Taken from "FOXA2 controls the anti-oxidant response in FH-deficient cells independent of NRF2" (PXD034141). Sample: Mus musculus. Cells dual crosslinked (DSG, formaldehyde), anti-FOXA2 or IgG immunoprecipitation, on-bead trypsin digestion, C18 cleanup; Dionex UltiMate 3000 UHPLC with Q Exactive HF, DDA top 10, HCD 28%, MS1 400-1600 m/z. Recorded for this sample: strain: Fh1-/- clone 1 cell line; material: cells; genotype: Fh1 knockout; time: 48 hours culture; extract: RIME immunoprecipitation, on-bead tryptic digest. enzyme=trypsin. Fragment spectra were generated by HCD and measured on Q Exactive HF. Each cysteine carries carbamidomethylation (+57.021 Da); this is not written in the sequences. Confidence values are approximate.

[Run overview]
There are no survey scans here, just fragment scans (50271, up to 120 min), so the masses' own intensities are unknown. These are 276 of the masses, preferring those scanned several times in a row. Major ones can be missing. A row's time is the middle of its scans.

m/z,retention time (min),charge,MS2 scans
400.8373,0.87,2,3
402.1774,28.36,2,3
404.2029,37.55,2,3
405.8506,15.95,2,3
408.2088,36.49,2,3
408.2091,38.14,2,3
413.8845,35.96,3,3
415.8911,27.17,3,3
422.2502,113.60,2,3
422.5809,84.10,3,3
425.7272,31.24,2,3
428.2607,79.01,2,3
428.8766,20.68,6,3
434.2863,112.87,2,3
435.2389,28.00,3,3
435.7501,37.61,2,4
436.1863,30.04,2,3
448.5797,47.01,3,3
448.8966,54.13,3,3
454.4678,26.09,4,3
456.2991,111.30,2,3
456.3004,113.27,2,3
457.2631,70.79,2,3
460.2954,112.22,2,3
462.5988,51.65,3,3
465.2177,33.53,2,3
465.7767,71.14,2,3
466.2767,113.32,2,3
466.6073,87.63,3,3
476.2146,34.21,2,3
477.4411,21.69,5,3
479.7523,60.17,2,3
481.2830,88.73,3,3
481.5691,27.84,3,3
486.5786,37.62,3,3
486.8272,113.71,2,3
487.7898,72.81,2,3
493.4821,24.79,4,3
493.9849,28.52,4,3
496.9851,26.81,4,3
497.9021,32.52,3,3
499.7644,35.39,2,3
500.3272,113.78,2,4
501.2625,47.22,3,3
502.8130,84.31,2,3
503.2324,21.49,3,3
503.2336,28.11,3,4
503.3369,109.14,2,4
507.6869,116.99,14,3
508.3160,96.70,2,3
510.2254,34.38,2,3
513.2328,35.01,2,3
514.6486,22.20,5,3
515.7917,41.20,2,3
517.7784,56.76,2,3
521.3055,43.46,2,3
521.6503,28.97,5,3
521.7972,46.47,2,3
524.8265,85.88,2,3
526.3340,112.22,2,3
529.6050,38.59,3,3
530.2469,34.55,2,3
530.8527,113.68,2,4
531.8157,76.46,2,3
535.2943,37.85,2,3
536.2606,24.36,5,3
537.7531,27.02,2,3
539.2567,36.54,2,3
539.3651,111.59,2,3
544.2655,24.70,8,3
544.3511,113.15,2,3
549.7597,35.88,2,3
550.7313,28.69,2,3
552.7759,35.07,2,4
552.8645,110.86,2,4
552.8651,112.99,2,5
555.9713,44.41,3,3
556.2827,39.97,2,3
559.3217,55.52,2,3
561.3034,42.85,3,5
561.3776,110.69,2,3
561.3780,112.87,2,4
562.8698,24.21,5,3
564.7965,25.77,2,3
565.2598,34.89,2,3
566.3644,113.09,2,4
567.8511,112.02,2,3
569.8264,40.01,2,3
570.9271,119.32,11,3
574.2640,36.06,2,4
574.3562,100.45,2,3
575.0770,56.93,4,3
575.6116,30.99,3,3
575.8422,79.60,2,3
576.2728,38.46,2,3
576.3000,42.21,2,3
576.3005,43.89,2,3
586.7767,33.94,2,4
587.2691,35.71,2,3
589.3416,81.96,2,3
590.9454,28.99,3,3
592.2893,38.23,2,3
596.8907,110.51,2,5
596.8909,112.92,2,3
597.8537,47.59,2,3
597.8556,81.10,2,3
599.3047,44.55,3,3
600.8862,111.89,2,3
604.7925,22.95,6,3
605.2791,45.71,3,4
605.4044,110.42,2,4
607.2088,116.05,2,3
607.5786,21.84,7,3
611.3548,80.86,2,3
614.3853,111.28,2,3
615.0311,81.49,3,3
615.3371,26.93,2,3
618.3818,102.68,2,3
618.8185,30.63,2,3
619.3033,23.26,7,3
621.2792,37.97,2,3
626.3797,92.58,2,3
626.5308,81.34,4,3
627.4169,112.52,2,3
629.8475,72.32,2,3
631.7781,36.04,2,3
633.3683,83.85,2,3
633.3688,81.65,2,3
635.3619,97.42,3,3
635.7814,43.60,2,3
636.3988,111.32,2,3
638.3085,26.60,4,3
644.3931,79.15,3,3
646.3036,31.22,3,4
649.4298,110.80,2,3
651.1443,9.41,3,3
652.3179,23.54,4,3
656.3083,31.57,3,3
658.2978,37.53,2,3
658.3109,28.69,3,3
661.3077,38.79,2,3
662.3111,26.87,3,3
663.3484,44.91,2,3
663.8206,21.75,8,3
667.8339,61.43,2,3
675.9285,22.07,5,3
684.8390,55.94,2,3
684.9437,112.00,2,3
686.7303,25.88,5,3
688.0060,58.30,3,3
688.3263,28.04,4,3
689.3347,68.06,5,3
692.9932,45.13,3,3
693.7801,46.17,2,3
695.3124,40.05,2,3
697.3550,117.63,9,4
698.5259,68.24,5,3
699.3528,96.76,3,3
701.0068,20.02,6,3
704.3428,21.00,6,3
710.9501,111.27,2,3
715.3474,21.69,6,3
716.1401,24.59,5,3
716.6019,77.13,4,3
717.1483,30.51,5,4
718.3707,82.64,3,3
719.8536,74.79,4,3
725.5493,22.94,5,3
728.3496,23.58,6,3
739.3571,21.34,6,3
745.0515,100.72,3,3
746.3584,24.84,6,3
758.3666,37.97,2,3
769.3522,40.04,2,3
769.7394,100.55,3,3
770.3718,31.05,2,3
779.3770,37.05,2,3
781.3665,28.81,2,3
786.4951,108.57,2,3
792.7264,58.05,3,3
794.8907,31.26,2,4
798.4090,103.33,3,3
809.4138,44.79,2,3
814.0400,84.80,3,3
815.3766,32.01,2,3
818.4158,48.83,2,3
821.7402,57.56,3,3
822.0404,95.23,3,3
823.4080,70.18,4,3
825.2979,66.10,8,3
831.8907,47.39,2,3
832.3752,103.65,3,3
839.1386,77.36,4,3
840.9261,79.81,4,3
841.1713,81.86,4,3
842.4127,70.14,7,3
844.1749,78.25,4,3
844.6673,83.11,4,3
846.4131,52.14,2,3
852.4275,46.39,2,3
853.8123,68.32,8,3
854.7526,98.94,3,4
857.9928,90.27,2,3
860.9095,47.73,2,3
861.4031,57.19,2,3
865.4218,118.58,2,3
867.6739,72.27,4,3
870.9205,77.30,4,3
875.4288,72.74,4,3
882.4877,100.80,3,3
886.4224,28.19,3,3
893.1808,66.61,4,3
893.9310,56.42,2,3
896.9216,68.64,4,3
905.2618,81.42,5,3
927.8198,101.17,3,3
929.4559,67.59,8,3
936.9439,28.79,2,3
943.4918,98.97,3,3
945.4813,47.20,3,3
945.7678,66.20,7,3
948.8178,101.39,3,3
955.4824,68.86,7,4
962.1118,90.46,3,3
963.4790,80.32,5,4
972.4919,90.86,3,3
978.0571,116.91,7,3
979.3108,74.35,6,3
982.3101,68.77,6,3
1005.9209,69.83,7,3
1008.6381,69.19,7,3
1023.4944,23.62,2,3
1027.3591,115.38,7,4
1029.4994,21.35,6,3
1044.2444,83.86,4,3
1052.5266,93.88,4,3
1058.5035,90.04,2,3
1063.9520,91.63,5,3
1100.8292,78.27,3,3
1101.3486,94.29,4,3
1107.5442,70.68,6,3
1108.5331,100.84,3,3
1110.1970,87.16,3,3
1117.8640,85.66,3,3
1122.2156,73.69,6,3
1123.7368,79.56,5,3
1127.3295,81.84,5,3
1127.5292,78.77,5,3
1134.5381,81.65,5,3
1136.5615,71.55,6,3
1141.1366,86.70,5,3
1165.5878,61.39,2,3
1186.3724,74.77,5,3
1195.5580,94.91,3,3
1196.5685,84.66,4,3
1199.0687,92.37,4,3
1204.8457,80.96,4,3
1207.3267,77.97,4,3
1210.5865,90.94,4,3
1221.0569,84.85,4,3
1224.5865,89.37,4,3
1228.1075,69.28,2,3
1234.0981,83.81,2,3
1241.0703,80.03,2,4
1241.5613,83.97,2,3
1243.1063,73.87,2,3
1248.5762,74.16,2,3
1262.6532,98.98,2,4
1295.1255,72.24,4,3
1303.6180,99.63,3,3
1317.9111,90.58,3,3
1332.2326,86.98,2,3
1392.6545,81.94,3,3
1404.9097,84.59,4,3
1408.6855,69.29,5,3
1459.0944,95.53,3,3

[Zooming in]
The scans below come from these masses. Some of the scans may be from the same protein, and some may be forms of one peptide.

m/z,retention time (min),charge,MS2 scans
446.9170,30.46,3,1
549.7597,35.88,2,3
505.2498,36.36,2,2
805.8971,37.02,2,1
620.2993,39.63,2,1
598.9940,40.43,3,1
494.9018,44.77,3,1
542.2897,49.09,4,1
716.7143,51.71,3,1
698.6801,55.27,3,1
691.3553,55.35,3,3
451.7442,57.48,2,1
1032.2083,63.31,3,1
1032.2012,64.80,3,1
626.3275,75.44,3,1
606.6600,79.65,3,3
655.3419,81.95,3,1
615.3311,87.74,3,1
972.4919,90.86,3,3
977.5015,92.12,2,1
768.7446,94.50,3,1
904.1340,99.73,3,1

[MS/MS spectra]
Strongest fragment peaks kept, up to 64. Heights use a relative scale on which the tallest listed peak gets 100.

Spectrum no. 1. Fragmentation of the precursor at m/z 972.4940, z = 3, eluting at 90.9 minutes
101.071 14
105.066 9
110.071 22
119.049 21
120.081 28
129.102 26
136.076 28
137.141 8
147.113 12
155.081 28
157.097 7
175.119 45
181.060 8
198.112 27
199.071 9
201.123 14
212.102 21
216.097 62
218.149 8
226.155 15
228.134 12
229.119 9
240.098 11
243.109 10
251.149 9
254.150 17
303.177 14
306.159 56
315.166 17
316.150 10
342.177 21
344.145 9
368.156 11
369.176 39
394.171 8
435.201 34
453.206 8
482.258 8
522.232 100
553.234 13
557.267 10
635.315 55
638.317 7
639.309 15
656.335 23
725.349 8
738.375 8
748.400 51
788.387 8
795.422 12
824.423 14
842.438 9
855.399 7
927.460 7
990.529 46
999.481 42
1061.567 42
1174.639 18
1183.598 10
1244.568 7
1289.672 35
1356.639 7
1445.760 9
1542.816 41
Sequences that fit:
1. SQVGGQVSVEVDSTPGVDLAK(glut)ILSEMR	high, 90%
Protein: Keratin, type I cytoskeletal 19 (Krt19, P19001) (or a close relative)
Peak labels: Q immonium = 101.071 | internal VG-CO = 129.102 | internal PG = 155.081 | internal VG = 157.097 | y1+ = 175.119 | b2-NH3+ = 199.071 | internal LS = 201.123 | b2+ = 216.097 | internal QV = 228.134 | internal VE = 229.119 | internal GGQ = 243.109 | internal PGV = 254.150 | y2+ = 306.159 | b3+ = 315.166 | internal SVE = 316.150 | internal QVGG = 342.177 | internal EVD = 344.145 | internal PGVD = 369.176 | y3+ = 435.201 | internal PGVDL = 482.258 | y4+ = 522.232 | b6+ = 557.267 | y5+ = 635.315 | b7-H2O+ = 638.317 | b7-NH3+ = 639.309 | b7+ = 656.335 | b8-H2O+ = 725.349 | y6+ = 748.400 | b9-H2O+ = 824.423 | b9+ = 842.438 | y7+ = 990.529 | y8+ = 1061.567 | y9+ = 1174.639 | y10+ = 1289.672 | y12+ = 1445.760 | y13+ = 1542.816

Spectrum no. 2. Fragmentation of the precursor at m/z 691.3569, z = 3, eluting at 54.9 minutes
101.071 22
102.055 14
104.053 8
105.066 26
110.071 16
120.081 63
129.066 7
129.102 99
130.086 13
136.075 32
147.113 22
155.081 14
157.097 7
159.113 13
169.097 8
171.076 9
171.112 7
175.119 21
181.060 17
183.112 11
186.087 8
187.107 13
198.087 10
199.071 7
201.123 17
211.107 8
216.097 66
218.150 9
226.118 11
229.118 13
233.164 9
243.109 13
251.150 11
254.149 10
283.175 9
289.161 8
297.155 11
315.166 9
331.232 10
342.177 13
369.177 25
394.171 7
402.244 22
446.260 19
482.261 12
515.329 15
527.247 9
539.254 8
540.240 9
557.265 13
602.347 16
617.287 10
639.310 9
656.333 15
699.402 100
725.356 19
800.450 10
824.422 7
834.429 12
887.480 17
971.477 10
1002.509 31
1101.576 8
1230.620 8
Relative to scan 1, the neutral mass is about 843.41 Da lighter. The peaks in common include scan 1's b2+, b3+, b6+ and b7+. Shifted by that mass: that scan's y7+ to 147.113 (y1+ here), y8+ to 218.150 (y2+ here), y9+ to 331.232 (y3+ here), y10+ to 446.260 (y4+ here), y12+ to 602.347 (y6+ here).
Sequences that fit:
1. SQVGGQVSVEVDSTPGVDLAK	very high, 99%
Protein: Keratin, type I cytoskeletal 19 (Krt19, P19001) (or a close relative)
Peak labels: Q immonium = 101.071 | E immonium = 102.055 | y1-H2O+ = 129.102 | y1-NH3+ = 130.086 | y1+ = 147.113 | internal PG = 155.081 | internal VG = 157.097 | internal VS-CO = 159.113 | internal VS-H2O = 169.097 | internal GQ = 186.087 | internal VS = 187.107 | b2-H2O+ = 198.087 | b2-NH3+ = 199.071 | y2-NH3+ = 201.123 | internal VE-H2O = 211.107 | b2+ = 216.097 | y2+ = 218.150 | internal VE = 229.118 | internal GGQ = 243.109 | internal PGV = 254.149 | b3-H2O+ = 297.155 | b3+ = 315.166 | y3+ = 331.232 | internal QVGG = 342.177 | internal PGVD = 369.177 | y4+ = 446.260 | internal PGVDL = 482.261 | b6-H2O+ = 539.254 | b6-NH3+ = 540.240 | b6+ = 557.265 | y6+ = 602.347 | b7-NH3+ = 639.310 | b7+ = 656.333 | y7+ = 699.402 | b8-H2O+ = 725.356 | y8+ = 800.450 | b9-H2O+ = 824.422 | y9+ = 887.480 | b10+ = 971.477 | y10+ = 1002.509 | y11+ = 1101.576 | y12+ = 1230.620

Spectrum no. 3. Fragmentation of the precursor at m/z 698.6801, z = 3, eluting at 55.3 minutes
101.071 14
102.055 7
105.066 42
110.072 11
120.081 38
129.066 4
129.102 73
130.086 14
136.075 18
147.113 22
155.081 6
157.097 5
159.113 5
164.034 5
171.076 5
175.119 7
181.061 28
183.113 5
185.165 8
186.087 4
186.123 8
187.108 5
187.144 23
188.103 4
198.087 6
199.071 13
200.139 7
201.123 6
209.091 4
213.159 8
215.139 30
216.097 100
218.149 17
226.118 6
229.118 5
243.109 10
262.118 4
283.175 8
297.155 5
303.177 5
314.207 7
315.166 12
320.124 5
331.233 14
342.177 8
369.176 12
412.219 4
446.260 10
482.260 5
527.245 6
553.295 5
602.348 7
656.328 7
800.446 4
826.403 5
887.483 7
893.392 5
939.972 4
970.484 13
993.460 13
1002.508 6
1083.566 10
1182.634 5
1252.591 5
Relative to scan 2, the neutral mass is about 21.97 Da heavier. The peaks in common include scan 2's y1+, y2+, y3+, y4+, y6+, y8+, y9+ and y10+. Moved by the same mass: that scan's b10+ to 993.460, y12+ to 1252.591.
Sequences that fit:
1. SQVGGQVSVEVDSTPGVDLAK with a sodium ion in place of a proton (+21.982 Da); the site is not settled	high, 90%
Protein: Keratin, type I cytoskeletal 19 (Krt19, P19001) (or a close relative)
Peak labels: Q immonium = 101.071 | y1-H2O+ = 129.102 | y1-NH3+ = 130.086 | y1+ = 147.113 | a2+ = 188.103 | b2-H2O+ = 198.087 | b2-NH3+ = 199.071 | y2-H2O+ = 200.139 | y2-NH3+ = 201.123 | b2+ = 216.097 | y2+ = 218.149 | internal GGQ = 243.109 | b3-H2O+ = 297.155 | y3-NH3+ = 314.207 | b3+ = 315.166 | y3+ = 331.233 | internal QVGG = 342.177 | internal PGVD = 369.176 | y4+ = 446.260 | internal PGVDL = 482.260 | internal PGVDLA = 553.295 | y6+ = 602.348 | b7+ = 656.328 | y8+ = 800.446 | y9+ = 887.483 | y19++ = 939.972 | b10+ = 993.460 | y10+ = 1002.508 | y11-H2O+ = 1083.566 | y12+ = 1252.591

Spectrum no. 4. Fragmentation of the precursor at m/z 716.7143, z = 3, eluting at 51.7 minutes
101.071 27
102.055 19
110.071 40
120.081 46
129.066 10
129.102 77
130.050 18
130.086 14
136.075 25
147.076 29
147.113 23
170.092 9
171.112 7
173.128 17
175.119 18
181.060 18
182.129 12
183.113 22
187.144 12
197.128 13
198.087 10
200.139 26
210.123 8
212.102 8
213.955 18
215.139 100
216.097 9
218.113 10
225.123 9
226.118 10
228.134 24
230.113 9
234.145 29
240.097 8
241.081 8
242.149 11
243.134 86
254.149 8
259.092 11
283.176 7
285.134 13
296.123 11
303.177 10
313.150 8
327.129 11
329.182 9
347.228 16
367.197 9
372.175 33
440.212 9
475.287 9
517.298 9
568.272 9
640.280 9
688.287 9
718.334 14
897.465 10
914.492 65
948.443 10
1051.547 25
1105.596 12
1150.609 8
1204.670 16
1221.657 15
Sequences that fit:
1. IEELNTQVAVHS(-h2o)EQIQISK	low, 55%
2. IEELNTQVAVHSE(-h2o)QIQISK	very low, 30%
3. other	very low, 15%
Protein: Keratin, type I cytoskeletal 19 (Krt19, P19001) (or a close relative)
Peak labels (best match): Q immonium = 101.071 | E immonium = 102.055 | H immonium = 110.071 | y1-H2O+ = 129.102 | y1-NH3+ = 130.086 | y1+ = 147.113 | a2+ = 215.139 | b2-H2O+ = 225.123 | y2+ = 234.145 | b2+ = 243.134 | internal S(-h2o)EQ = 327.129 | internal LNT = 329.182 | y3+ = 347.228 | b3+ = 372.175 | internal S(-h2o)EQI = 440.212 | y4+ = 475.287 | y8-NH3+ = 897.465 | y8+ = 914.492 | y9+ = 1051.547 | y11+ = 1221.657

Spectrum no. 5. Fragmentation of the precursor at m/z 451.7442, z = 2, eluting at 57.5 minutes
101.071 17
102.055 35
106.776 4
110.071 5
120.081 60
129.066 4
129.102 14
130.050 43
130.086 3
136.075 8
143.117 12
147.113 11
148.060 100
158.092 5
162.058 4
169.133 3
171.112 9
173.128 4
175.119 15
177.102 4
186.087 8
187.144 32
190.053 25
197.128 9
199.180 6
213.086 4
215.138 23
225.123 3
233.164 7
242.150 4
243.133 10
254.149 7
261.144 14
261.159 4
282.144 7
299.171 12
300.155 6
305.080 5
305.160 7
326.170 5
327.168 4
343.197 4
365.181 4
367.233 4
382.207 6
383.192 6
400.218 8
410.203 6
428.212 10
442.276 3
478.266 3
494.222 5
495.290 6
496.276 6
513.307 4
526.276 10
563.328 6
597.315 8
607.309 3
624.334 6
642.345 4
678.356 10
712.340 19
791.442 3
Sequences that fit:
1. TLQGLEIE	moderate, 75%
2. TIQGLEIE	very low, 25%
Protein: Keratin, type I cytoskeletal 19 (Krt19, P19001) (or a close relative)
Peak labels (best match): Q immonium = 101.071 | E immonium = 102.055 | y1-H2O+ = 130.050 | internal GL-CO = 143.117 | y1+ = 148.060 | internal QG-CO = 158.092 | internal GL = 171.112 | internal QG = 186.087 | a2+ = 187.144 | b2-H2O+ = 197.128 | b2+ = 215.138 | internal LQ = 242.150 | y2-H2O+ = 243.133 | y2+ = 261.144 | internal GLE-H2O = 282.144 | internal LQG = 299.171 | internal GLE = 300.155 | b3-NH3+ = 326.170 | b3+ = 343.197 | b4-H2O+ = 382.207 | b4-NH3+ = 383.192 | b4+ = 400.218 | internal QGLE = 428.212 | b5-H2O+ = 495.290 | b5-NH3+ = 496.276 | b5+ = 513.307 | b6-H2O+ = 624.334 | b6+ = 642.345

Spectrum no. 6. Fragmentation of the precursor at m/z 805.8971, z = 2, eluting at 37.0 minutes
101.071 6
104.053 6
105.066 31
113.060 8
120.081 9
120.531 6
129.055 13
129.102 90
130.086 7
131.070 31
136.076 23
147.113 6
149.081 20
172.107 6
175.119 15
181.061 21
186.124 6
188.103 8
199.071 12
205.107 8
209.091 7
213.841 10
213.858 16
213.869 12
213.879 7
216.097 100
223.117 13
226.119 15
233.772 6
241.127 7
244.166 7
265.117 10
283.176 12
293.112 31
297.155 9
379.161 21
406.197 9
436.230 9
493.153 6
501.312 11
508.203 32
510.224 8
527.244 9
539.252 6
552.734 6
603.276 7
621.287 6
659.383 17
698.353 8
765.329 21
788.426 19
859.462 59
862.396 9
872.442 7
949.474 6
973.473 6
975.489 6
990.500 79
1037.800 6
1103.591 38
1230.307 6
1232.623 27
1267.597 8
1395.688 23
Sequences that fit:
1. SQYEIMAEK(glut)NRK	high, 90%
Protein: Keratin, type I cytoskeletal 19 (Krt19, P19001) (or a close relative)
Peak labels: Q immonium = 101.071 | M immonium = 104.053 | y1-H2O+ = 129.102 | y1-NH3+ = 130.086 | Y immonium = 136.076 | y1+ = 147.113 | a2+ = 188.103 | b2-NH3+ = 199.071 | b2+ = 216.097 | internal YE-CO = 265.117 | internal YE = 293.112 | b3+ = 379.161 | internal YEI = 406.197 | b4+ = 508.203 | b5-H2O+ = 603.276 | b5+ = 621.287 | y4+ = 659.383 | y10++ = 698.353 | y5+ = 788.426 | y6+ = 859.462 | y7-NH3+ = 973.473 | y7+ = 990.500 | y8+ = 1103.591 | y9+ = 1232.623 | y10+ = 1395.688

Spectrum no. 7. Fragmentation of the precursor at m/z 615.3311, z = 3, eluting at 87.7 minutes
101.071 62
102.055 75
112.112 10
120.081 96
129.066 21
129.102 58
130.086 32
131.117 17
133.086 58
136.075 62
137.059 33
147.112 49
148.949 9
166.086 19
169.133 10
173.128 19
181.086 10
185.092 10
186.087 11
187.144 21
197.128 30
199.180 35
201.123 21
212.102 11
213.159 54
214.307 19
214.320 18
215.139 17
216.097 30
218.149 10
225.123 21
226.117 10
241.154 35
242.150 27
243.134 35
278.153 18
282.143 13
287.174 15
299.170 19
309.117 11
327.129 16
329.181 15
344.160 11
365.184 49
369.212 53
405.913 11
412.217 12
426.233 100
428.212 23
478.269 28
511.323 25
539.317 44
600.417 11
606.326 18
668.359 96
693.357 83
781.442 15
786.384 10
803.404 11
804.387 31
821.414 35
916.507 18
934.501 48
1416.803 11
Sequences that fit:
1. (+26)-TLQGLEIELQSQLSMK	moderate, 65%
2. (+26)-TIQGLEIELQSQLSMK	very low, 20%
3. other	very low, 15%
Protein: Keratin, type I cytoskeletal 19 (Krt19, P19001) (or a close relative)
Peak labels (best match): Q immonium = 101.071 | E immonium = 102.055 | y1-H2O+ = 129.102 | y1-NH3+ = 130.086 | y1+ = 147.112 | internal LS-CO = 173.128 | internal QG = 186.087 | internal LS = 201.123 | a2+ = 213.159 | internal LE-CO = 215.139 | internal QS = 216.097 | internal LE-H2O = 225.123 | b2+ = 241.154 | internal LQ = 242.150 | internal LE = 243.134 | y2+ = 278.153 | internal LQG = 299.170 | internal LQS = 329.181 | y3+ = 365.184 | b3+ = 369.212 | b4+ = 426.233 | internal QGLE = 428.212 | y4+ = 478.269 | a5+ = 511.323 | b5+ = 539.317 | y5+ = 606.326 | b6+ = 668.359 | y6+ = 693.357 | b7+ = 781.442 | y7-H2O+ = 803.404 | y7-NH3+ = 804.387 | y7+ = 821.414 | y8+ = 934.501

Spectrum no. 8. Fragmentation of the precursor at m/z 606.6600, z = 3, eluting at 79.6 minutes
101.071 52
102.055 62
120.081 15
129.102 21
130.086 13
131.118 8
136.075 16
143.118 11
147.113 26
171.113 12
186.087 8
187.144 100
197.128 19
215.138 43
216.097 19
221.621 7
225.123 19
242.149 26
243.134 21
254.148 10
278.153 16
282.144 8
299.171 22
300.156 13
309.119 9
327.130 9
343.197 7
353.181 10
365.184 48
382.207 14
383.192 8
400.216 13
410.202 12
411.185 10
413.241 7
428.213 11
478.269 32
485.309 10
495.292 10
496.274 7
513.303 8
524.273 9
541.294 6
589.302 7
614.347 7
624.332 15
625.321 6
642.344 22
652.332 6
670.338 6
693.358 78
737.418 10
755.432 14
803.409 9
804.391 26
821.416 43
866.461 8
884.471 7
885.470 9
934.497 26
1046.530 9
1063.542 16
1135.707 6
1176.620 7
Sequences that fit:
1. TLQGLEIELQSQLSMK	low, 50%
2. TIQGLEIELQSQLSMK	low, 50%
Protein: Keratin, type I cytoskeletal 19 (Krt19, P19001) (or a close relative)
Peak labels (best match): Q immonium = 101.071 | E immonium = 102.055 | y1-H2O+ = 129.102 | y1-NH3+ = 130.086 | internal GL-CO = 143.118 | y1+ = 147.113 | internal GL = 171.113 | internal QG = 186.087 | a2+ = 187.144 | b2-H2O+ = 197.128 | b2+ = 215.138 | internal QS = 216.097 | internal LE-H2O = 225.123 | internal LQ = 242.149 | internal LE = 243.134 | y2+ = 278.153 | internal GLE-H2O = 282.144 | internal LQG = 299.171 | internal GLE = 300.156 | b3+ = 343.197 | y3+ = 365.184 | b4-H2O+ = 382.207 | b4-NH3+ = 383.192 | b4+ = 400.216 | internal GLEI = 413.241 | internal QGLE = 428.213 | y4+ = 478.269 | a5+ = 485.309 | b5-H2O+ = 495.292 | b5-NH3+ = 496.274 | b5+ = 513.303 | y5-NH3+ = 589.302 | a6+ = 614.347 | b6-H2O+ = 624.332 | b6-NH3+ = 625.321 | b6+ = 642.344 | y6+ = 693.358 | b7-H2O+ = 737.418 | b7+ = 755.432 | y7-H2O+ = 803.409 | y7-NH3+ = 804.391 | y7+ = 821.416 | b8-H2O+ = 866.461 | b8+ = 884.471 | y8+ = 934.497 | y9+ = 1063.542 | y10+ = 1176.620

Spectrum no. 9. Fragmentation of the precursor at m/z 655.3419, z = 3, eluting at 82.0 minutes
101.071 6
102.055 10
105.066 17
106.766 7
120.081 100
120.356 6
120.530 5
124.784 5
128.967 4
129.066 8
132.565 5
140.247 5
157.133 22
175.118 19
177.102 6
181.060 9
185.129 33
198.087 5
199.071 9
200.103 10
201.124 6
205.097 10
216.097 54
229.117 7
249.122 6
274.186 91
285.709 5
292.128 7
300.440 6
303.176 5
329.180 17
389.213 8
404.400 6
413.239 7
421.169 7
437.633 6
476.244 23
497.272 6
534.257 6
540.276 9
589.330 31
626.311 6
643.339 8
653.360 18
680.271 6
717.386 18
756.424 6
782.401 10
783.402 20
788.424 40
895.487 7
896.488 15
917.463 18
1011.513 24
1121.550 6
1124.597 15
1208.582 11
Sequences that fit:
1. SQIQSVISGFEAQLSDVR	very high, 99%
Protein: Keratin, type I cytoskeletal 19 (Krt19, P19001) (or a close relative)
Peak labels: Q immonium = 101.071 | E immonium = 102.055 | F immonium = 120.081 | y1+ = 175.118 | internal GF-CO = 177.102 | b2-H2O+ = 198.087 | b2-NH3+ = 199.071 | internal AQ = 200.103 | internal IS = 201.124 | internal GF = 205.097 | b2+ = 216.097 | y2+ = 274.186 | internal SGF = 292.128 | b3+ = 329.180 | y3+ = 389.213 | internal SGFE = 421.169 | y4+ = 476.244 | y5+ = 589.330 | b6-NH3+ = 626.311 | b6+ = 643.339 | y6+ = 717.386 | b7+ = 756.424 | y7+ = 788.424 | y8+ = 917.463 | y10+ = 1121.550 | y11+ = 1208.582

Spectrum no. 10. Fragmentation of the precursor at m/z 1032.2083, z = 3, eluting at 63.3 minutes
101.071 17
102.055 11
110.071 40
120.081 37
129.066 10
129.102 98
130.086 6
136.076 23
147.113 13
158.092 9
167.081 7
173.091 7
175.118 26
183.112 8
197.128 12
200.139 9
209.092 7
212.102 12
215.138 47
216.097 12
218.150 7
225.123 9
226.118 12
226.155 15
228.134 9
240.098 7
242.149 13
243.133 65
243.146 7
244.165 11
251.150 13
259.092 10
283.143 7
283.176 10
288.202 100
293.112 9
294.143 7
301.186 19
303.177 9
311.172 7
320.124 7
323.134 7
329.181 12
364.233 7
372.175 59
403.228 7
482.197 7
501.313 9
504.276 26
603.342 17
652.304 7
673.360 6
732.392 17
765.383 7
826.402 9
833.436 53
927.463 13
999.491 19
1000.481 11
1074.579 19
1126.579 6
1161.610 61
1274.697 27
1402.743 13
Sequences that fit:
1. IEELNTQVAVHSEQIQISK(gg)TEVTDLR	very low, 25%
2. other	moderate, 75%
Protein: Keratin, type I cytoskeletal 19 (Krt19, P19001) (or a close relative), if the peptide is right
Peak labels: Q immonium = 101.071 | E immonium = 102.055 | H immonium = 110.071 | y1-NH3+ = 158.092 | y1+ = 175.118 | internal LN-CO = 200.139 | a2+ = 215.138 | internal NT = 216.097 | b2-H2O+ = 225.123 | internal LN = 228.134 | internal QI = 242.149 | b2+ = 243.133 | internal EE = 259.092 | y2+ = 288.202 | internal LNT-H2O = 311.172 | internal LNT = 329.181 | b3+ = 372.175 | y3+ = 403.228 | internal HSEQ = 482.197 | y4+ = 504.276 | y5+ = 603.342 | y6+ = 732.392 | y7+ = 833.436

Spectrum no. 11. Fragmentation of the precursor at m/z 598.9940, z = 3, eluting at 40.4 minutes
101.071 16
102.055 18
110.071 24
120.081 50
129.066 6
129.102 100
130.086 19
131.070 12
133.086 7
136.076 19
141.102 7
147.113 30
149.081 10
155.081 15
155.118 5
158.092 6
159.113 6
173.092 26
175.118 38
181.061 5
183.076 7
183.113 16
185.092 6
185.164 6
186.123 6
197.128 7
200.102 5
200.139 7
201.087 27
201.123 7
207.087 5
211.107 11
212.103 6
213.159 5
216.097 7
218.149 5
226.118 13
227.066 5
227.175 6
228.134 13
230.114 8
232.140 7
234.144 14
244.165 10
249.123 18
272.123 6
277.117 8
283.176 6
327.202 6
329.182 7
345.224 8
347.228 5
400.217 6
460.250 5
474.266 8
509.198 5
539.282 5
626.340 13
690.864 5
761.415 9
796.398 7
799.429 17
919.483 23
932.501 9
Sequences that fit:
1. LNTQVAVHSEQIQISK	high, 90%
Protein: Keratin, type I cytoskeletal 19 (Krt19, P19001) (or a close relative)
Peak labels: Q immonium = 101.071 | E immonium = 102.055 | H immonium = 110.071 | y1-H2O+ = 129.102 | y1-NH3+ = 130.086 | y1+ = 147.113 | a2+ = 200.139 | b2-NH3+ = 211.107 | b2+ = 228.134 | y2+ = 234.144 | b3+ = 329.182 | y3+ = 347.228 | b5-NH3+ = 539.282 | y8+ = 932.501

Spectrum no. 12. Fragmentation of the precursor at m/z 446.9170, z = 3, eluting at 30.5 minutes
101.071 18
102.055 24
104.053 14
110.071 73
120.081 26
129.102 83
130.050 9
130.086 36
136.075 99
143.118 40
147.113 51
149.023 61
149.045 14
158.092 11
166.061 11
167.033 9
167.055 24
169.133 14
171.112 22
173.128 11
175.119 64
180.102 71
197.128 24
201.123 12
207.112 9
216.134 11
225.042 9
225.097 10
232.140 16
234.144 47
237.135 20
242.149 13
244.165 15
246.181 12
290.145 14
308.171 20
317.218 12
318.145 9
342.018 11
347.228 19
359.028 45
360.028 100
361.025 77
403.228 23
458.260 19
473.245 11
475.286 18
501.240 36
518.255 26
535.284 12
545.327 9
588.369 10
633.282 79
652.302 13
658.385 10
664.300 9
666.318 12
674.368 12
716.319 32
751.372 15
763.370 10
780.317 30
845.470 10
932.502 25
Compared with scan 11, this peptide measures about 456.23 Da lighter. Shared peaks include that scan's y1+, y2+, y3+ and y8+.
Sequences that fit:
1. VAVHSEQIQISK	very high, 99%
Protein: Keratin, type I cytoskeletal 19 (Krt19, P19001) (or a close relative)
Peak labels: Q immonium = 101.071 | E immonium = 102.055 | H immonium = 110.071 | y1-H2O+ = 129.102 | y1-NH3+ = 130.086 | a2+ = 143.118 | y1+ = 147.113 | b2+ = 171.112 | y2-H2O+ = 216.134 | y2+ = 234.144 | internal AVH = 308.171 | y3+ = 347.228 | y4-NH3+ = 458.260 | y4+ = 475.286 | y9++ = 535.284 | y5+ = 588.369 | b7+ = 751.372 | y7+ = 845.470 | y8+ = 932.502

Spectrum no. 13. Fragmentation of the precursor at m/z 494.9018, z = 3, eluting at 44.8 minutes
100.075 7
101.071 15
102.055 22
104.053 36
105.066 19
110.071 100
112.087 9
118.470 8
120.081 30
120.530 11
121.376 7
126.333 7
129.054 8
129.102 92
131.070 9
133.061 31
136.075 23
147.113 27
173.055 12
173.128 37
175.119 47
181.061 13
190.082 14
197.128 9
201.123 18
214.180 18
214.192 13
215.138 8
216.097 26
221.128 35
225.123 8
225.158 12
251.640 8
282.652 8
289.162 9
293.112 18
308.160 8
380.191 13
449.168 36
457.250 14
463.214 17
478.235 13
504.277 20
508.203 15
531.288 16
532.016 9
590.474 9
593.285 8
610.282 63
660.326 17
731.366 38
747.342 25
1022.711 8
Compared with scan 6, the neutral mass is about 128.10 Da lighter. Recurring here: that scan's b2+ and b4+. Shifted by that mass: that scan's y4+ to 531.288 (y3+ here), y5+ to 660.326 (y4+ here), y6+ to 731.366 (y5+ here).
Sequences that fit:
1. SQYEIMAEK(glut)NR	high, 90%
Protein: Keratin, type I cytoskeletal 19 (Krt19, P19001) (or a close relative)
Peak labels: Q immonium = 101.071 | E immonium = 102.055 | M immonium = 104.053 | R-NH3 immonium = 112.087 | Y immonium = 136.075 | y1+ = 175.119 | b2+ = 216.097 | y2+ = 289.162 | b4+ = 508.203 | y3+ = 531.288 | y4+ = 660.326 | y5+ = 731.366

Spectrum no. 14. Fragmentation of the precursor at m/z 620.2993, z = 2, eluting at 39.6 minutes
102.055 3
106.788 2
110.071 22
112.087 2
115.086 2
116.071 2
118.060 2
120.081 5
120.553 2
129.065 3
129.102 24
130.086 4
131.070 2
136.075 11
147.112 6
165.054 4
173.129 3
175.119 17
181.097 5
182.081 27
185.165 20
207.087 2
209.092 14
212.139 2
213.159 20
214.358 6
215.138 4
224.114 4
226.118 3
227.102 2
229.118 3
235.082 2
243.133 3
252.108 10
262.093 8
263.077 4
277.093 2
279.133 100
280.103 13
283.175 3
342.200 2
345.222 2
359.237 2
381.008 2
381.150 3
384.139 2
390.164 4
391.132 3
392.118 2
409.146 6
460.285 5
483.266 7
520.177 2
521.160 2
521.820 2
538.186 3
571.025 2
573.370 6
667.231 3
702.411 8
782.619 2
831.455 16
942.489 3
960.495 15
Sequences that fit:
1. (fo)-NHEEEITALR	high, 85%
2. other	very low, 15%
Protein: Keratin, type I cytoskeletal 19 (Krt19, P19001) (or a close relative)
Peak labels: E immonium = 102.055 | H immonium = 110.071 | R-NH3 immonium = 112.087 | y1+ = 175.119 | a2+ = 252.108 | b2-H2O+ = 262.093 | b2-NH3+ = 263.077 | b2+ = 280.103 | y3+ = 359.237 | a3+ = 381.150 | b3-H2O+ = 391.132 | b3-NH3+ = 392.118 | b3+ = 409.146 | y4+ = 460.285 | b4-H2O+ = 520.177 | b4-NH3+ = 521.160 | b4+ = 538.186 | y5+ = 573.370 | b5+ = 667.231 | y6+ = 702.411 | y7+ = 831.455 | y8-H2O+ = 942.489 | y8+ = 960.495

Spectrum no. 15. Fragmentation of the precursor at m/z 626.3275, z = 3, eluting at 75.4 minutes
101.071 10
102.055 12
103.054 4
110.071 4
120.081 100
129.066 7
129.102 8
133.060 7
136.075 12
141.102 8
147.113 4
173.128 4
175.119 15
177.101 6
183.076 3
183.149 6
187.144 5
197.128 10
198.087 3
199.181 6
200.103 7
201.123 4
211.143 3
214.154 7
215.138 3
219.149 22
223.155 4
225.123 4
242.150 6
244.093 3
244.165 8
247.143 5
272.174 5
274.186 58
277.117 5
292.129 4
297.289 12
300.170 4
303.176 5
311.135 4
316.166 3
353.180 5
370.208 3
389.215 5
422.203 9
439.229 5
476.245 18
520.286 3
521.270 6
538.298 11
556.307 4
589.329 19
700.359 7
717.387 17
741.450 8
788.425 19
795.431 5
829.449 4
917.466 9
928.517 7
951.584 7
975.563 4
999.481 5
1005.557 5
Compared with scan 9, the neutral mass is about 87.04 Da lighter. The peaks in common include that scan's y1+, y2+, y3+, y4+, y5+, y6+, y7+ and y8+. Shifted by that mass: scan 9's b6+ to 556.307 (b5+ here).
Sequences that fit:
1. QIQSVISGFEAQLSDVR	very high, 99%
Protein: Keratin, type I cytoskeletal 19 (Krt19, P19001) (or a close relative)
Peak labels: a1+ = 101.071 | E immonium = 102.055 | F immonium = 120.081 | internal IS-CO = 173.128 | y1+ = 175.119 | internal AQ = 200.103 | internal IS = 201.123 | a2+ = 214.154 | b2-NH3+ = 225.123 | b2+ = 242.150 | y2+ = 274.186 | internal FE = 277.117 | internal SGF = 292.129 | b3-NH3+ = 353.180 | b3+ = 370.208 | y3+ = 389.215 | b4-H2O+ = 439.229 | y4+ = 476.245 | b5-H2O+ = 538.298 | b5+ = 556.307 | y5+ = 589.329 | y6-NH3+ = 700.359 | y6+ = 717.387 | y7+ = 788.425 | b8-H2O+ = 795.431 | y8+ = 917.466

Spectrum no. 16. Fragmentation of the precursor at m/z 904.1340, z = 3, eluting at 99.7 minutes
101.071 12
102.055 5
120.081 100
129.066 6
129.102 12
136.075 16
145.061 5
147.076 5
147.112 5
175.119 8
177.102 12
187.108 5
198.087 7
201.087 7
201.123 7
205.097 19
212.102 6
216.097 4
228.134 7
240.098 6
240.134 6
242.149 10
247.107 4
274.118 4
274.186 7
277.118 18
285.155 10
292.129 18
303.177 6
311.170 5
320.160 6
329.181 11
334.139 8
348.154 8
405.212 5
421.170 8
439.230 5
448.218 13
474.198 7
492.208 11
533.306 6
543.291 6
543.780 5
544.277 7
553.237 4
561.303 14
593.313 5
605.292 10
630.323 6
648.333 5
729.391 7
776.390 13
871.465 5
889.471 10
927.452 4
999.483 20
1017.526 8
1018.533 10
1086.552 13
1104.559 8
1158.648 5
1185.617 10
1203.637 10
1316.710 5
Sequences that fit:
1. YGVQLSQIQSVISGFEAQLSDVRAD	high, 90%
Protein: Keratin, type I cytoskeletal 19 (Krt19, P19001) (or a close relative)
Peak labels: Q immonium = 101.071 | E immonium = 102.055 | F immonium = 120.081 | Y immonium = 136.075 | internal SG = 145.061 | internal GF-CO = 177.102 | internal SV = 187.108 | internal SQ-H2O = 198.087 | internal EA = 201.087 | internal LS = 201.123 | internal GF = 205.097 | internal SQ = 216.097 | internal VQ = 228.134 | internal QL = 242.149 | internal SGF-H2O = 274.118 | internal FE = 277.118 | internal GVQ = 285.155 | internal SGF = 292.129 | internal QLS-H2O = 311.170 | b3+ = 320.160 | internal QLS = 329.181 | internal GFE = 334.139 | internal FEA = 348.154 | internal ISGF = 405.212 | internal SGFE = 421.170 | b4+ = 448.218 | a5+ = 533.306 | b5-H2O+ = 543.291 | b5-NH3+ = 544.277 | b5+ = 561.303 | b6-H2O+ = 630.323 | b6+ = 648.333 | b7+ = 776.390 | b8-H2O+ = 871.465 | b8+ = 889.471 | b9+ = 1017.526 | b9+ isotope = 1018.533 | b10-H2O+ = 1086.552 | b10+ = 1104.559 | b11-H2O+ = 1185.617 | b11+ = 1203.637 | b12+ = 1316.710

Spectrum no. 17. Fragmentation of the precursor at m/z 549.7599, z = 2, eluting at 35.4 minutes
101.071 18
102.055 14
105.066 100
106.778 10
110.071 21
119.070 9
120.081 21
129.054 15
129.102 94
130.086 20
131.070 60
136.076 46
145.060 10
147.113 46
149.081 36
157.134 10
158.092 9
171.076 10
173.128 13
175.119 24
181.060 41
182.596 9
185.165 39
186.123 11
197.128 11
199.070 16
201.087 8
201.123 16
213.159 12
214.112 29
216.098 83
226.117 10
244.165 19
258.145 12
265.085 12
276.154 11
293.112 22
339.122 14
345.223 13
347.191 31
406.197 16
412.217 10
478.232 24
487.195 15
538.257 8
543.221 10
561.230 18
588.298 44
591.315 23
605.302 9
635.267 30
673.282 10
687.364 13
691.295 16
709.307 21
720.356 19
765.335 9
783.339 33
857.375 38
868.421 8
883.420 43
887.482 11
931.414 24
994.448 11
Relative to scan 13, this peptide measures about 384.18 Da lighter. Recurring here: scan 13's b2+. Shifted by that mass: scan 13's y3+ to 147.113 (y1+ here), y4+ to 276.154 (y2+ here), y5+ to 347.191 (y3+ here).
Sequences that fit:
1. SQYEIMAEK	very high, 99%
Protein: Keratin, type I cytoskeletal 19 (Krt19, P19001) (or a close relative)
Peak labels: Q immonium = 101.071 | E immonium = 102.055 | y1-H2O+ = 129.102 | y1-NH3+ = 130.086 | Y immonium = 136.076 | y1+ = 147.113 | b2-NH3+ = 199.070 | b2+ = 216.098 | y2-H2O+ = 258.145 | y2+ = 276.154 | y3+ = 347.191 | internal YEI = 406.197 | y4+ = 478.232 | y5+ = 591.315 | y6+ = 720.356 | y7+ = 883.420 | y8-NH3+ = 994.448

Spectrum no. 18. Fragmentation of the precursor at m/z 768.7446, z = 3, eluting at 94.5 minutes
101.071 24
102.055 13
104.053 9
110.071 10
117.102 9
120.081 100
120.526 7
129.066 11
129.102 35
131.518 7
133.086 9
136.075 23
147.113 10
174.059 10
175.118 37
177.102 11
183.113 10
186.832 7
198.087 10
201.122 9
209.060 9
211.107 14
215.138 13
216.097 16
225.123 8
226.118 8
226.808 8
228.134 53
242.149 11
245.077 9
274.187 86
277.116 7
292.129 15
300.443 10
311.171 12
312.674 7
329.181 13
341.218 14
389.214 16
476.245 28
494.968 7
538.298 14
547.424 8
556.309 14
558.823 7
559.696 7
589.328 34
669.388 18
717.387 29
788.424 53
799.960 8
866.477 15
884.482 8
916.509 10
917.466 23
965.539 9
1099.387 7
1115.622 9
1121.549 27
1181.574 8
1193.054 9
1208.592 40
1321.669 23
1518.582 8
Relative to scan 9, the neutral mass is about 340.21 Da heavier. Shared peaks include that scan's y3+, y4+, y5+, y6+, y7+, y8+, y10+ and y11+. Shifted by that mass: scan 9's b2+ to 556.309 (b5+ here), b3+ to 669.388 (b6+ here).
Sequences that fit:
1. VQLSQIQSVISGFEAQLSDVR	very high, 99%
Protein: Keratin, type I cytoskeletal 19 (Krt19, P19001) (or a close relative)
Peak labels: Q immonium = 101.071 | E immonium = 102.055 | F immonium = 120.081 | y1+ = 175.118 | internal LS-H2O = 183.113 | internal SQ-H2O = 198.087 | internal LS = 201.122 | b2-NH3+ = 211.107 | internal SQ = 216.097 | b2+ = 228.134 | internal QL = 242.149 | y2+ = 274.187 | internal FE = 277.116 | internal SGF = 292.129 | internal QLS-H2O = 311.171 | internal QLS = 329.181 | b3+ = 341.218 | y3+ = 389.214 | y4+ = 476.245 | b5-H2O+ = 538.298 | b5+ = 556.309 | y5+ = 589.328 | b6+ = 669.388 | y6+ = 717.387 | y7+ = 788.424 | b8-H2O+ = 866.477 | b8+ = 884.482 | y8+ = 917.466 | b9-H2O+ = 965.539 | y10+ = 1121.549 | y11+ = 1208.592 | y12+ = 1321.669

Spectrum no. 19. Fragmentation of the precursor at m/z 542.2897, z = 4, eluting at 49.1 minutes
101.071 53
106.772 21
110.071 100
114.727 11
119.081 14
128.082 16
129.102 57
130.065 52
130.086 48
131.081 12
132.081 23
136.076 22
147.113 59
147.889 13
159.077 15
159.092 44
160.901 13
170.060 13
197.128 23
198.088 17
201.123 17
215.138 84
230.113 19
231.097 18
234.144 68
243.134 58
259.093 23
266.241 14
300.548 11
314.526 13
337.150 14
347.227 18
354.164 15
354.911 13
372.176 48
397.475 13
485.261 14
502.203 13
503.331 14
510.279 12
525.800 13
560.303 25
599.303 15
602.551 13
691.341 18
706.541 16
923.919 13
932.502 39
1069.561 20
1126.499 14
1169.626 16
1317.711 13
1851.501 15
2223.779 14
Relative to scan 11, this peptide measures about 371.17 Da heavier. Recurring here: that scan's y1+, y2+, y3+ and y8+. Moved by the same mass: scan 11's b2+ to 599.303 (b5+ here).
Sequences that fit:
1. IEELNTQVAVHSEQIQISK	very high, 99%
Protein: Keratin, type I cytoskeletal 19 (Krt19, P19001) (or a close relative)
Peak labels: Q immonium = 101.071 | H immonium = 110.071 | y1-H2O+ = 129.102 | y1-NH3+ = 130.086 | y1+ = 147.113 | internal IS = 201.123 | a2+ = 215.138 | internal TQ = 230.113 | internal EE-CO = 231.097 | y2+ = 234.144 | b2+ = 243.134 | internal EE = 259.093 | y3+ = 347.227 | b3-H2O+ = 354.164 | b3+ = 372.176 | b4+ = 485.261 | b5+ = 599.303 | y8+ = 932.502 | y9+ = 1069.561

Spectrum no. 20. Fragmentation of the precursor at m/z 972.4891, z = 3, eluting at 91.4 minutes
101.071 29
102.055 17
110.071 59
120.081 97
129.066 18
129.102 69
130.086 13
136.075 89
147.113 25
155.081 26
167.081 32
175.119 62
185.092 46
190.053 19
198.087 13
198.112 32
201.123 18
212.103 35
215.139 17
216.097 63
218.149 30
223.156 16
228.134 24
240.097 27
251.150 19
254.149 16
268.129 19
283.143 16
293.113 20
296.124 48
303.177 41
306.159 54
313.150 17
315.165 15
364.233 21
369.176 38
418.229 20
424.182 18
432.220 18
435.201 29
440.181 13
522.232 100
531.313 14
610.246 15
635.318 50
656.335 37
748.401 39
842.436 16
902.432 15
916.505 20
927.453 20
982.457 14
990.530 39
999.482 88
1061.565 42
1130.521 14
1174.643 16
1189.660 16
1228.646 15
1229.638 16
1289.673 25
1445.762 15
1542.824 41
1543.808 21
The same precursor as scan 1. The peaks in common include scan 1's y5+, y6+, y7+, y8+, y9+, y10+, y12+ and y13+.
Sequences that fit:
1. SQVGGQVSVEVDSTPGVDLAK(glut)ILSEMR	high, 90%
Protein: Keratin, type I cytoskeletal 19 (Krt19, P19001) (or a close relative)
Peak labels: Q immonium = 101.071 | E immonium = 102.055 | y1+ = 175.119 | b2-H2O+ = 198.087 | b2+ = 216.097 | internal PGV = 254.149 | y2+ = 306.159 | b3+ = 315.165 | internal PGVD = 369.176 | y3+ = 435.201 | y4+ = 522.232 | y5+ = 635.318 | b7+ = 656.335 | y6+ = 748.401 | b9+ = 842.436 | y7+ = 990.530 | y8+ = 1061.565 | y9+ = 1174.643 | y10+ = 1289.673 | y12+ = 1445.762 | y13+ = 1542.824

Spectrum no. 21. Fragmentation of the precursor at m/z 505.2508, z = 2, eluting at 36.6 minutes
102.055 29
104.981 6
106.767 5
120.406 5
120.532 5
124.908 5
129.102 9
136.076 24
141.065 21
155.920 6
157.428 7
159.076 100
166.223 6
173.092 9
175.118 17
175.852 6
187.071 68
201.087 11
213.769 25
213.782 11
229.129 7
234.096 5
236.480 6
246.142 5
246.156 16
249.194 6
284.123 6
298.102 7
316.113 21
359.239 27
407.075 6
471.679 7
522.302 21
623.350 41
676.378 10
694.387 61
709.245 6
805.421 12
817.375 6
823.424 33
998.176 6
Sequences that fit:
1. DAEATYLAR	very high, 99%
Protein: Keratin, type I cytoskeletal 19 (Krt19, P19001) (or a close relative)
Peak labels: E immonium = 102.055 | Y immonium = 136.076 | a2+ = 159.076 | internal AT = 173.092 | y1+ = 175.118 | b2+ = 187.071 | internal AE = 201.087 | y2-NH3+ = 229.129 | y2+ = 246.156 | b3-H2O+ = 298.102 | b3+ = 316.113 | y3+ = 359.239 | y4+ = 522.302 | y5+ = 623.350 | y6-H2O+ = 676.378 | y6+ = 694.387 | y7-H2O+ = 805.421 | b8-H2O+ = 817.375 | y7+ = 823.424

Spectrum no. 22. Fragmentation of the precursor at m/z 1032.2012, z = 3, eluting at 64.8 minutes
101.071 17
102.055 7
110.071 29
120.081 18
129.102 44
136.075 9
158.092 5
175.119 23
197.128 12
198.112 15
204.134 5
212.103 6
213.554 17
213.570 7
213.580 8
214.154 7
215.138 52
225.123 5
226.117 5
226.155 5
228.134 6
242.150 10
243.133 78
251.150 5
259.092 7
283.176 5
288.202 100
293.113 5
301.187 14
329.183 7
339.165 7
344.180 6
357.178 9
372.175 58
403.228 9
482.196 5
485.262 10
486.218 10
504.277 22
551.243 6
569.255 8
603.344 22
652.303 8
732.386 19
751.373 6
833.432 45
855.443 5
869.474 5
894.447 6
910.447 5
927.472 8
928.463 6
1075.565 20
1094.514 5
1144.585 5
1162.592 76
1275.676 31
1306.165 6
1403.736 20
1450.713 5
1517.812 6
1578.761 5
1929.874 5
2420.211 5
Relative to scan 19, the neutral mass is about 928.45 Da heavier. The peaks in common include that scan's b2+, b3+ and b4+. Moved by the same mass: scan 19's y1+ to 1075.565 (y8+ here), y2+ to 1162.592 (y9+ here), y3+ to 1275.676 (y10+ here).
Sequences that fit:
1. IEELNTQVAVHSEQIQISK(glut)TEVTDLR	high, 90%
Protein: Keratin, type I cytoskeletal 19 (Krt19, P19001) (or a close relative)
Peak labels: Q immonium = 101.071 | E immonium = 102.055 | H immonium = 110.071 | y1-NH3+ = 158.092 | y1+ = 175.119 | internal QI-CO = 214.154 | a2+ = 215.138 | b2-H2O+ = 225.123 | internal LN = 228.134 | internal QI = 242.150 | b2+ = 243.133 | internal EE = 259.092 | y2+ = 288.202 | internal LNT = 329.183 | internal ELN-H2O = 339.165 | a3+ = 344.180 | internal ELN = 357.178 | b3+ = 372.175 | y3+ = 403.228 | internal HSEQ = 482.196 | b4+ = 485.262 | internal EELN = 486.218 | y4+ = 504.277 | y5+ = 603.344 | y6+ = 732.386 | y7+ = 833.432 | b8+ = 927.472 | y8+ = 1075.565 | y9-H2O+ = 1144.585 | y9+ = 1162.592 | y10+ = 1275.676 | y11+ = 1403.736 | b13+ = 1450.713 | b14+ = 1578.761

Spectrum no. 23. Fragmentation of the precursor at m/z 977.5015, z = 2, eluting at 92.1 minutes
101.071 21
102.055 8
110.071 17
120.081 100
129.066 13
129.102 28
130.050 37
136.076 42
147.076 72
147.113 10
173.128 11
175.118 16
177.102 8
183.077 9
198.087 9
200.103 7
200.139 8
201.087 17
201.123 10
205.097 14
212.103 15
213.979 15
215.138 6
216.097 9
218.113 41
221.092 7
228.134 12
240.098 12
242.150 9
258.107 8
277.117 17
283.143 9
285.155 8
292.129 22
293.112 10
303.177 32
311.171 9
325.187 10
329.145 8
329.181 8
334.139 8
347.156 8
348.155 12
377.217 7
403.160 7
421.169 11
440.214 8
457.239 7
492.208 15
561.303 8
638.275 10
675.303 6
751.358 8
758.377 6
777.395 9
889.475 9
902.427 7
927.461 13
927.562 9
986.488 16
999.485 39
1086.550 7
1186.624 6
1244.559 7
Sequences that fit:
1. YGVQLSQIQSVISGFEAQ	high, 90%
Protein: Keratin, type I cytoskeletal 19 (Krt19, P19001) (or a close relative)
Peak labels: Q immonium = 101.071 | E immonium = 102.055 | F immonium = 120.081 | y1-H2O+ = 129.066 | y1-NH3+ = 130.050 | Y immonium = 136.076 | y1+ = 147.076 | internal LS-CO = 173.128 | internal GF-CO = 177.102 | internal SQ-H2O = 198.087 | y2-H2O+ = 200.103 | internal VQ-CO = 200.139 | y2-NH3+ = 201.087 | internal LS = 201.123 | internal GF = 205.097 | internal SQ = 216.097 | y2+ = 218.113 | b2+ = 221.092 | internal VQ = 228.134 | internal QL = 242.150 | internal FE = 277.117 | internal GVQ = 285.155 | internal SGF = 292.129 | internal QLS-H2O = 311.171 | y3-H2O+ = 329.145 | internal QLS = 329.181 | internal GFE = 334.139 | y3+ = 347.156 | internal FEA = 348.155 | internal SGFE = 421.169 | internal QLSQ = 457.239 | b5+ = 561.303 | y6+ = 638.275 | y7+ = 751.358 | b7-H2O+ = 758.377 | b8+ = 889.475 | b10-H2O+ = 1086.550

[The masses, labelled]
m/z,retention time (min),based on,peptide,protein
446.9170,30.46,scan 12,VAVHSEQIQISK,Krt19 (or a close relative)
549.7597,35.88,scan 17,SQYEIMAEK,Krt19 (or a close relative)
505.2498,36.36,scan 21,DAEATYLAR,Krt19 (or a close relative)
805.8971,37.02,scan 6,SQYEIMAEK(glut)NRK,Krt19 (or a close relative)
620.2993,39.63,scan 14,(fo)-NHEEEITALR,Krt19 (or a close relative)
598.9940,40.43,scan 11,LNTQVAVHSEQIQISK,Krt19 (or a close relative)
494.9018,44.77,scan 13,SQYEIMAEK(glut)NR,Krt19 (or a close relative)
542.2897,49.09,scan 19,IEELNTQVAVHSEQIQISK,Krt19 (or a close relative)
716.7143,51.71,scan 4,IEELNTQVAVHS(-h2o)EQIQISK (site uncertain),Krt19 (or a close relative)
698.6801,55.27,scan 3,SQVGGQVSVEVDSTPGVDLAK + a sodium ion in place of a proton (+21.982 Da) (site open),Krt19 (or a close relative)
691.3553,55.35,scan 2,SQVGGQVSVEVDSTPGVDLAK,Krt19 (or a close relative)
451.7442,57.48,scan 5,TLQGLEIE (I or L uncertain),Krt19 (or a close relative)
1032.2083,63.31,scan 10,IEELNTQVAVHSEQIQISK(gg)TEVTDLR (only a guess),"Krt19 (or a close relative), if the peptide is right"
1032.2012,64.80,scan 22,IEELNTQVAVHSEQIQISK(glut)TEVTDLR,Krt19 (or a close relative)
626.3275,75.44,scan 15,QIQSVISGFEAQLSDVR,Krt19 (or a close relative)
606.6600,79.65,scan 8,TLQGLEIELQSQLSMK (I or L uncertain),Krt19 (or a close relative)
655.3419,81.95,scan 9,SQIQSVISGFEAQLSDVR,Krt19 (or a close relative)
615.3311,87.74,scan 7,(+26)-TLQGLEIELQSQLSMK (I or L uncertain),Krt19 (or a close relative)
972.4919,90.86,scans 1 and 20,SQVGGQVSVEVDSTPGVDLAK(glut)ILSEMR,Krt19 (or a close relative)
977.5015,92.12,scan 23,YGVQLSQIQSVISGFEAQ,Krt19 (or a close relative)
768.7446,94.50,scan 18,VQLSQIQSVISGFEAQLSDVR,Krt19 (or a close relative)
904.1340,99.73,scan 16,YGVQLSQIQSVISGFEAQLSDVRAD,Krt19 (or a close relative)

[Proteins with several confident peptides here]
- Scans 1, 2, 3, 4, 5, 6, 7, 8, 9, 11, 12, 13, 14, 15, 16, 17, 18, 19, 20, 21, 22 and 23: 18 peptides of Keratin, type I cytoskeletal 19 (Krt19, P19001). These scans cover residues 220-303, 305-320 and 334-358 of its 403 residues. 2 of the peptides could also come from a close relative. Scan 10 may belong here too.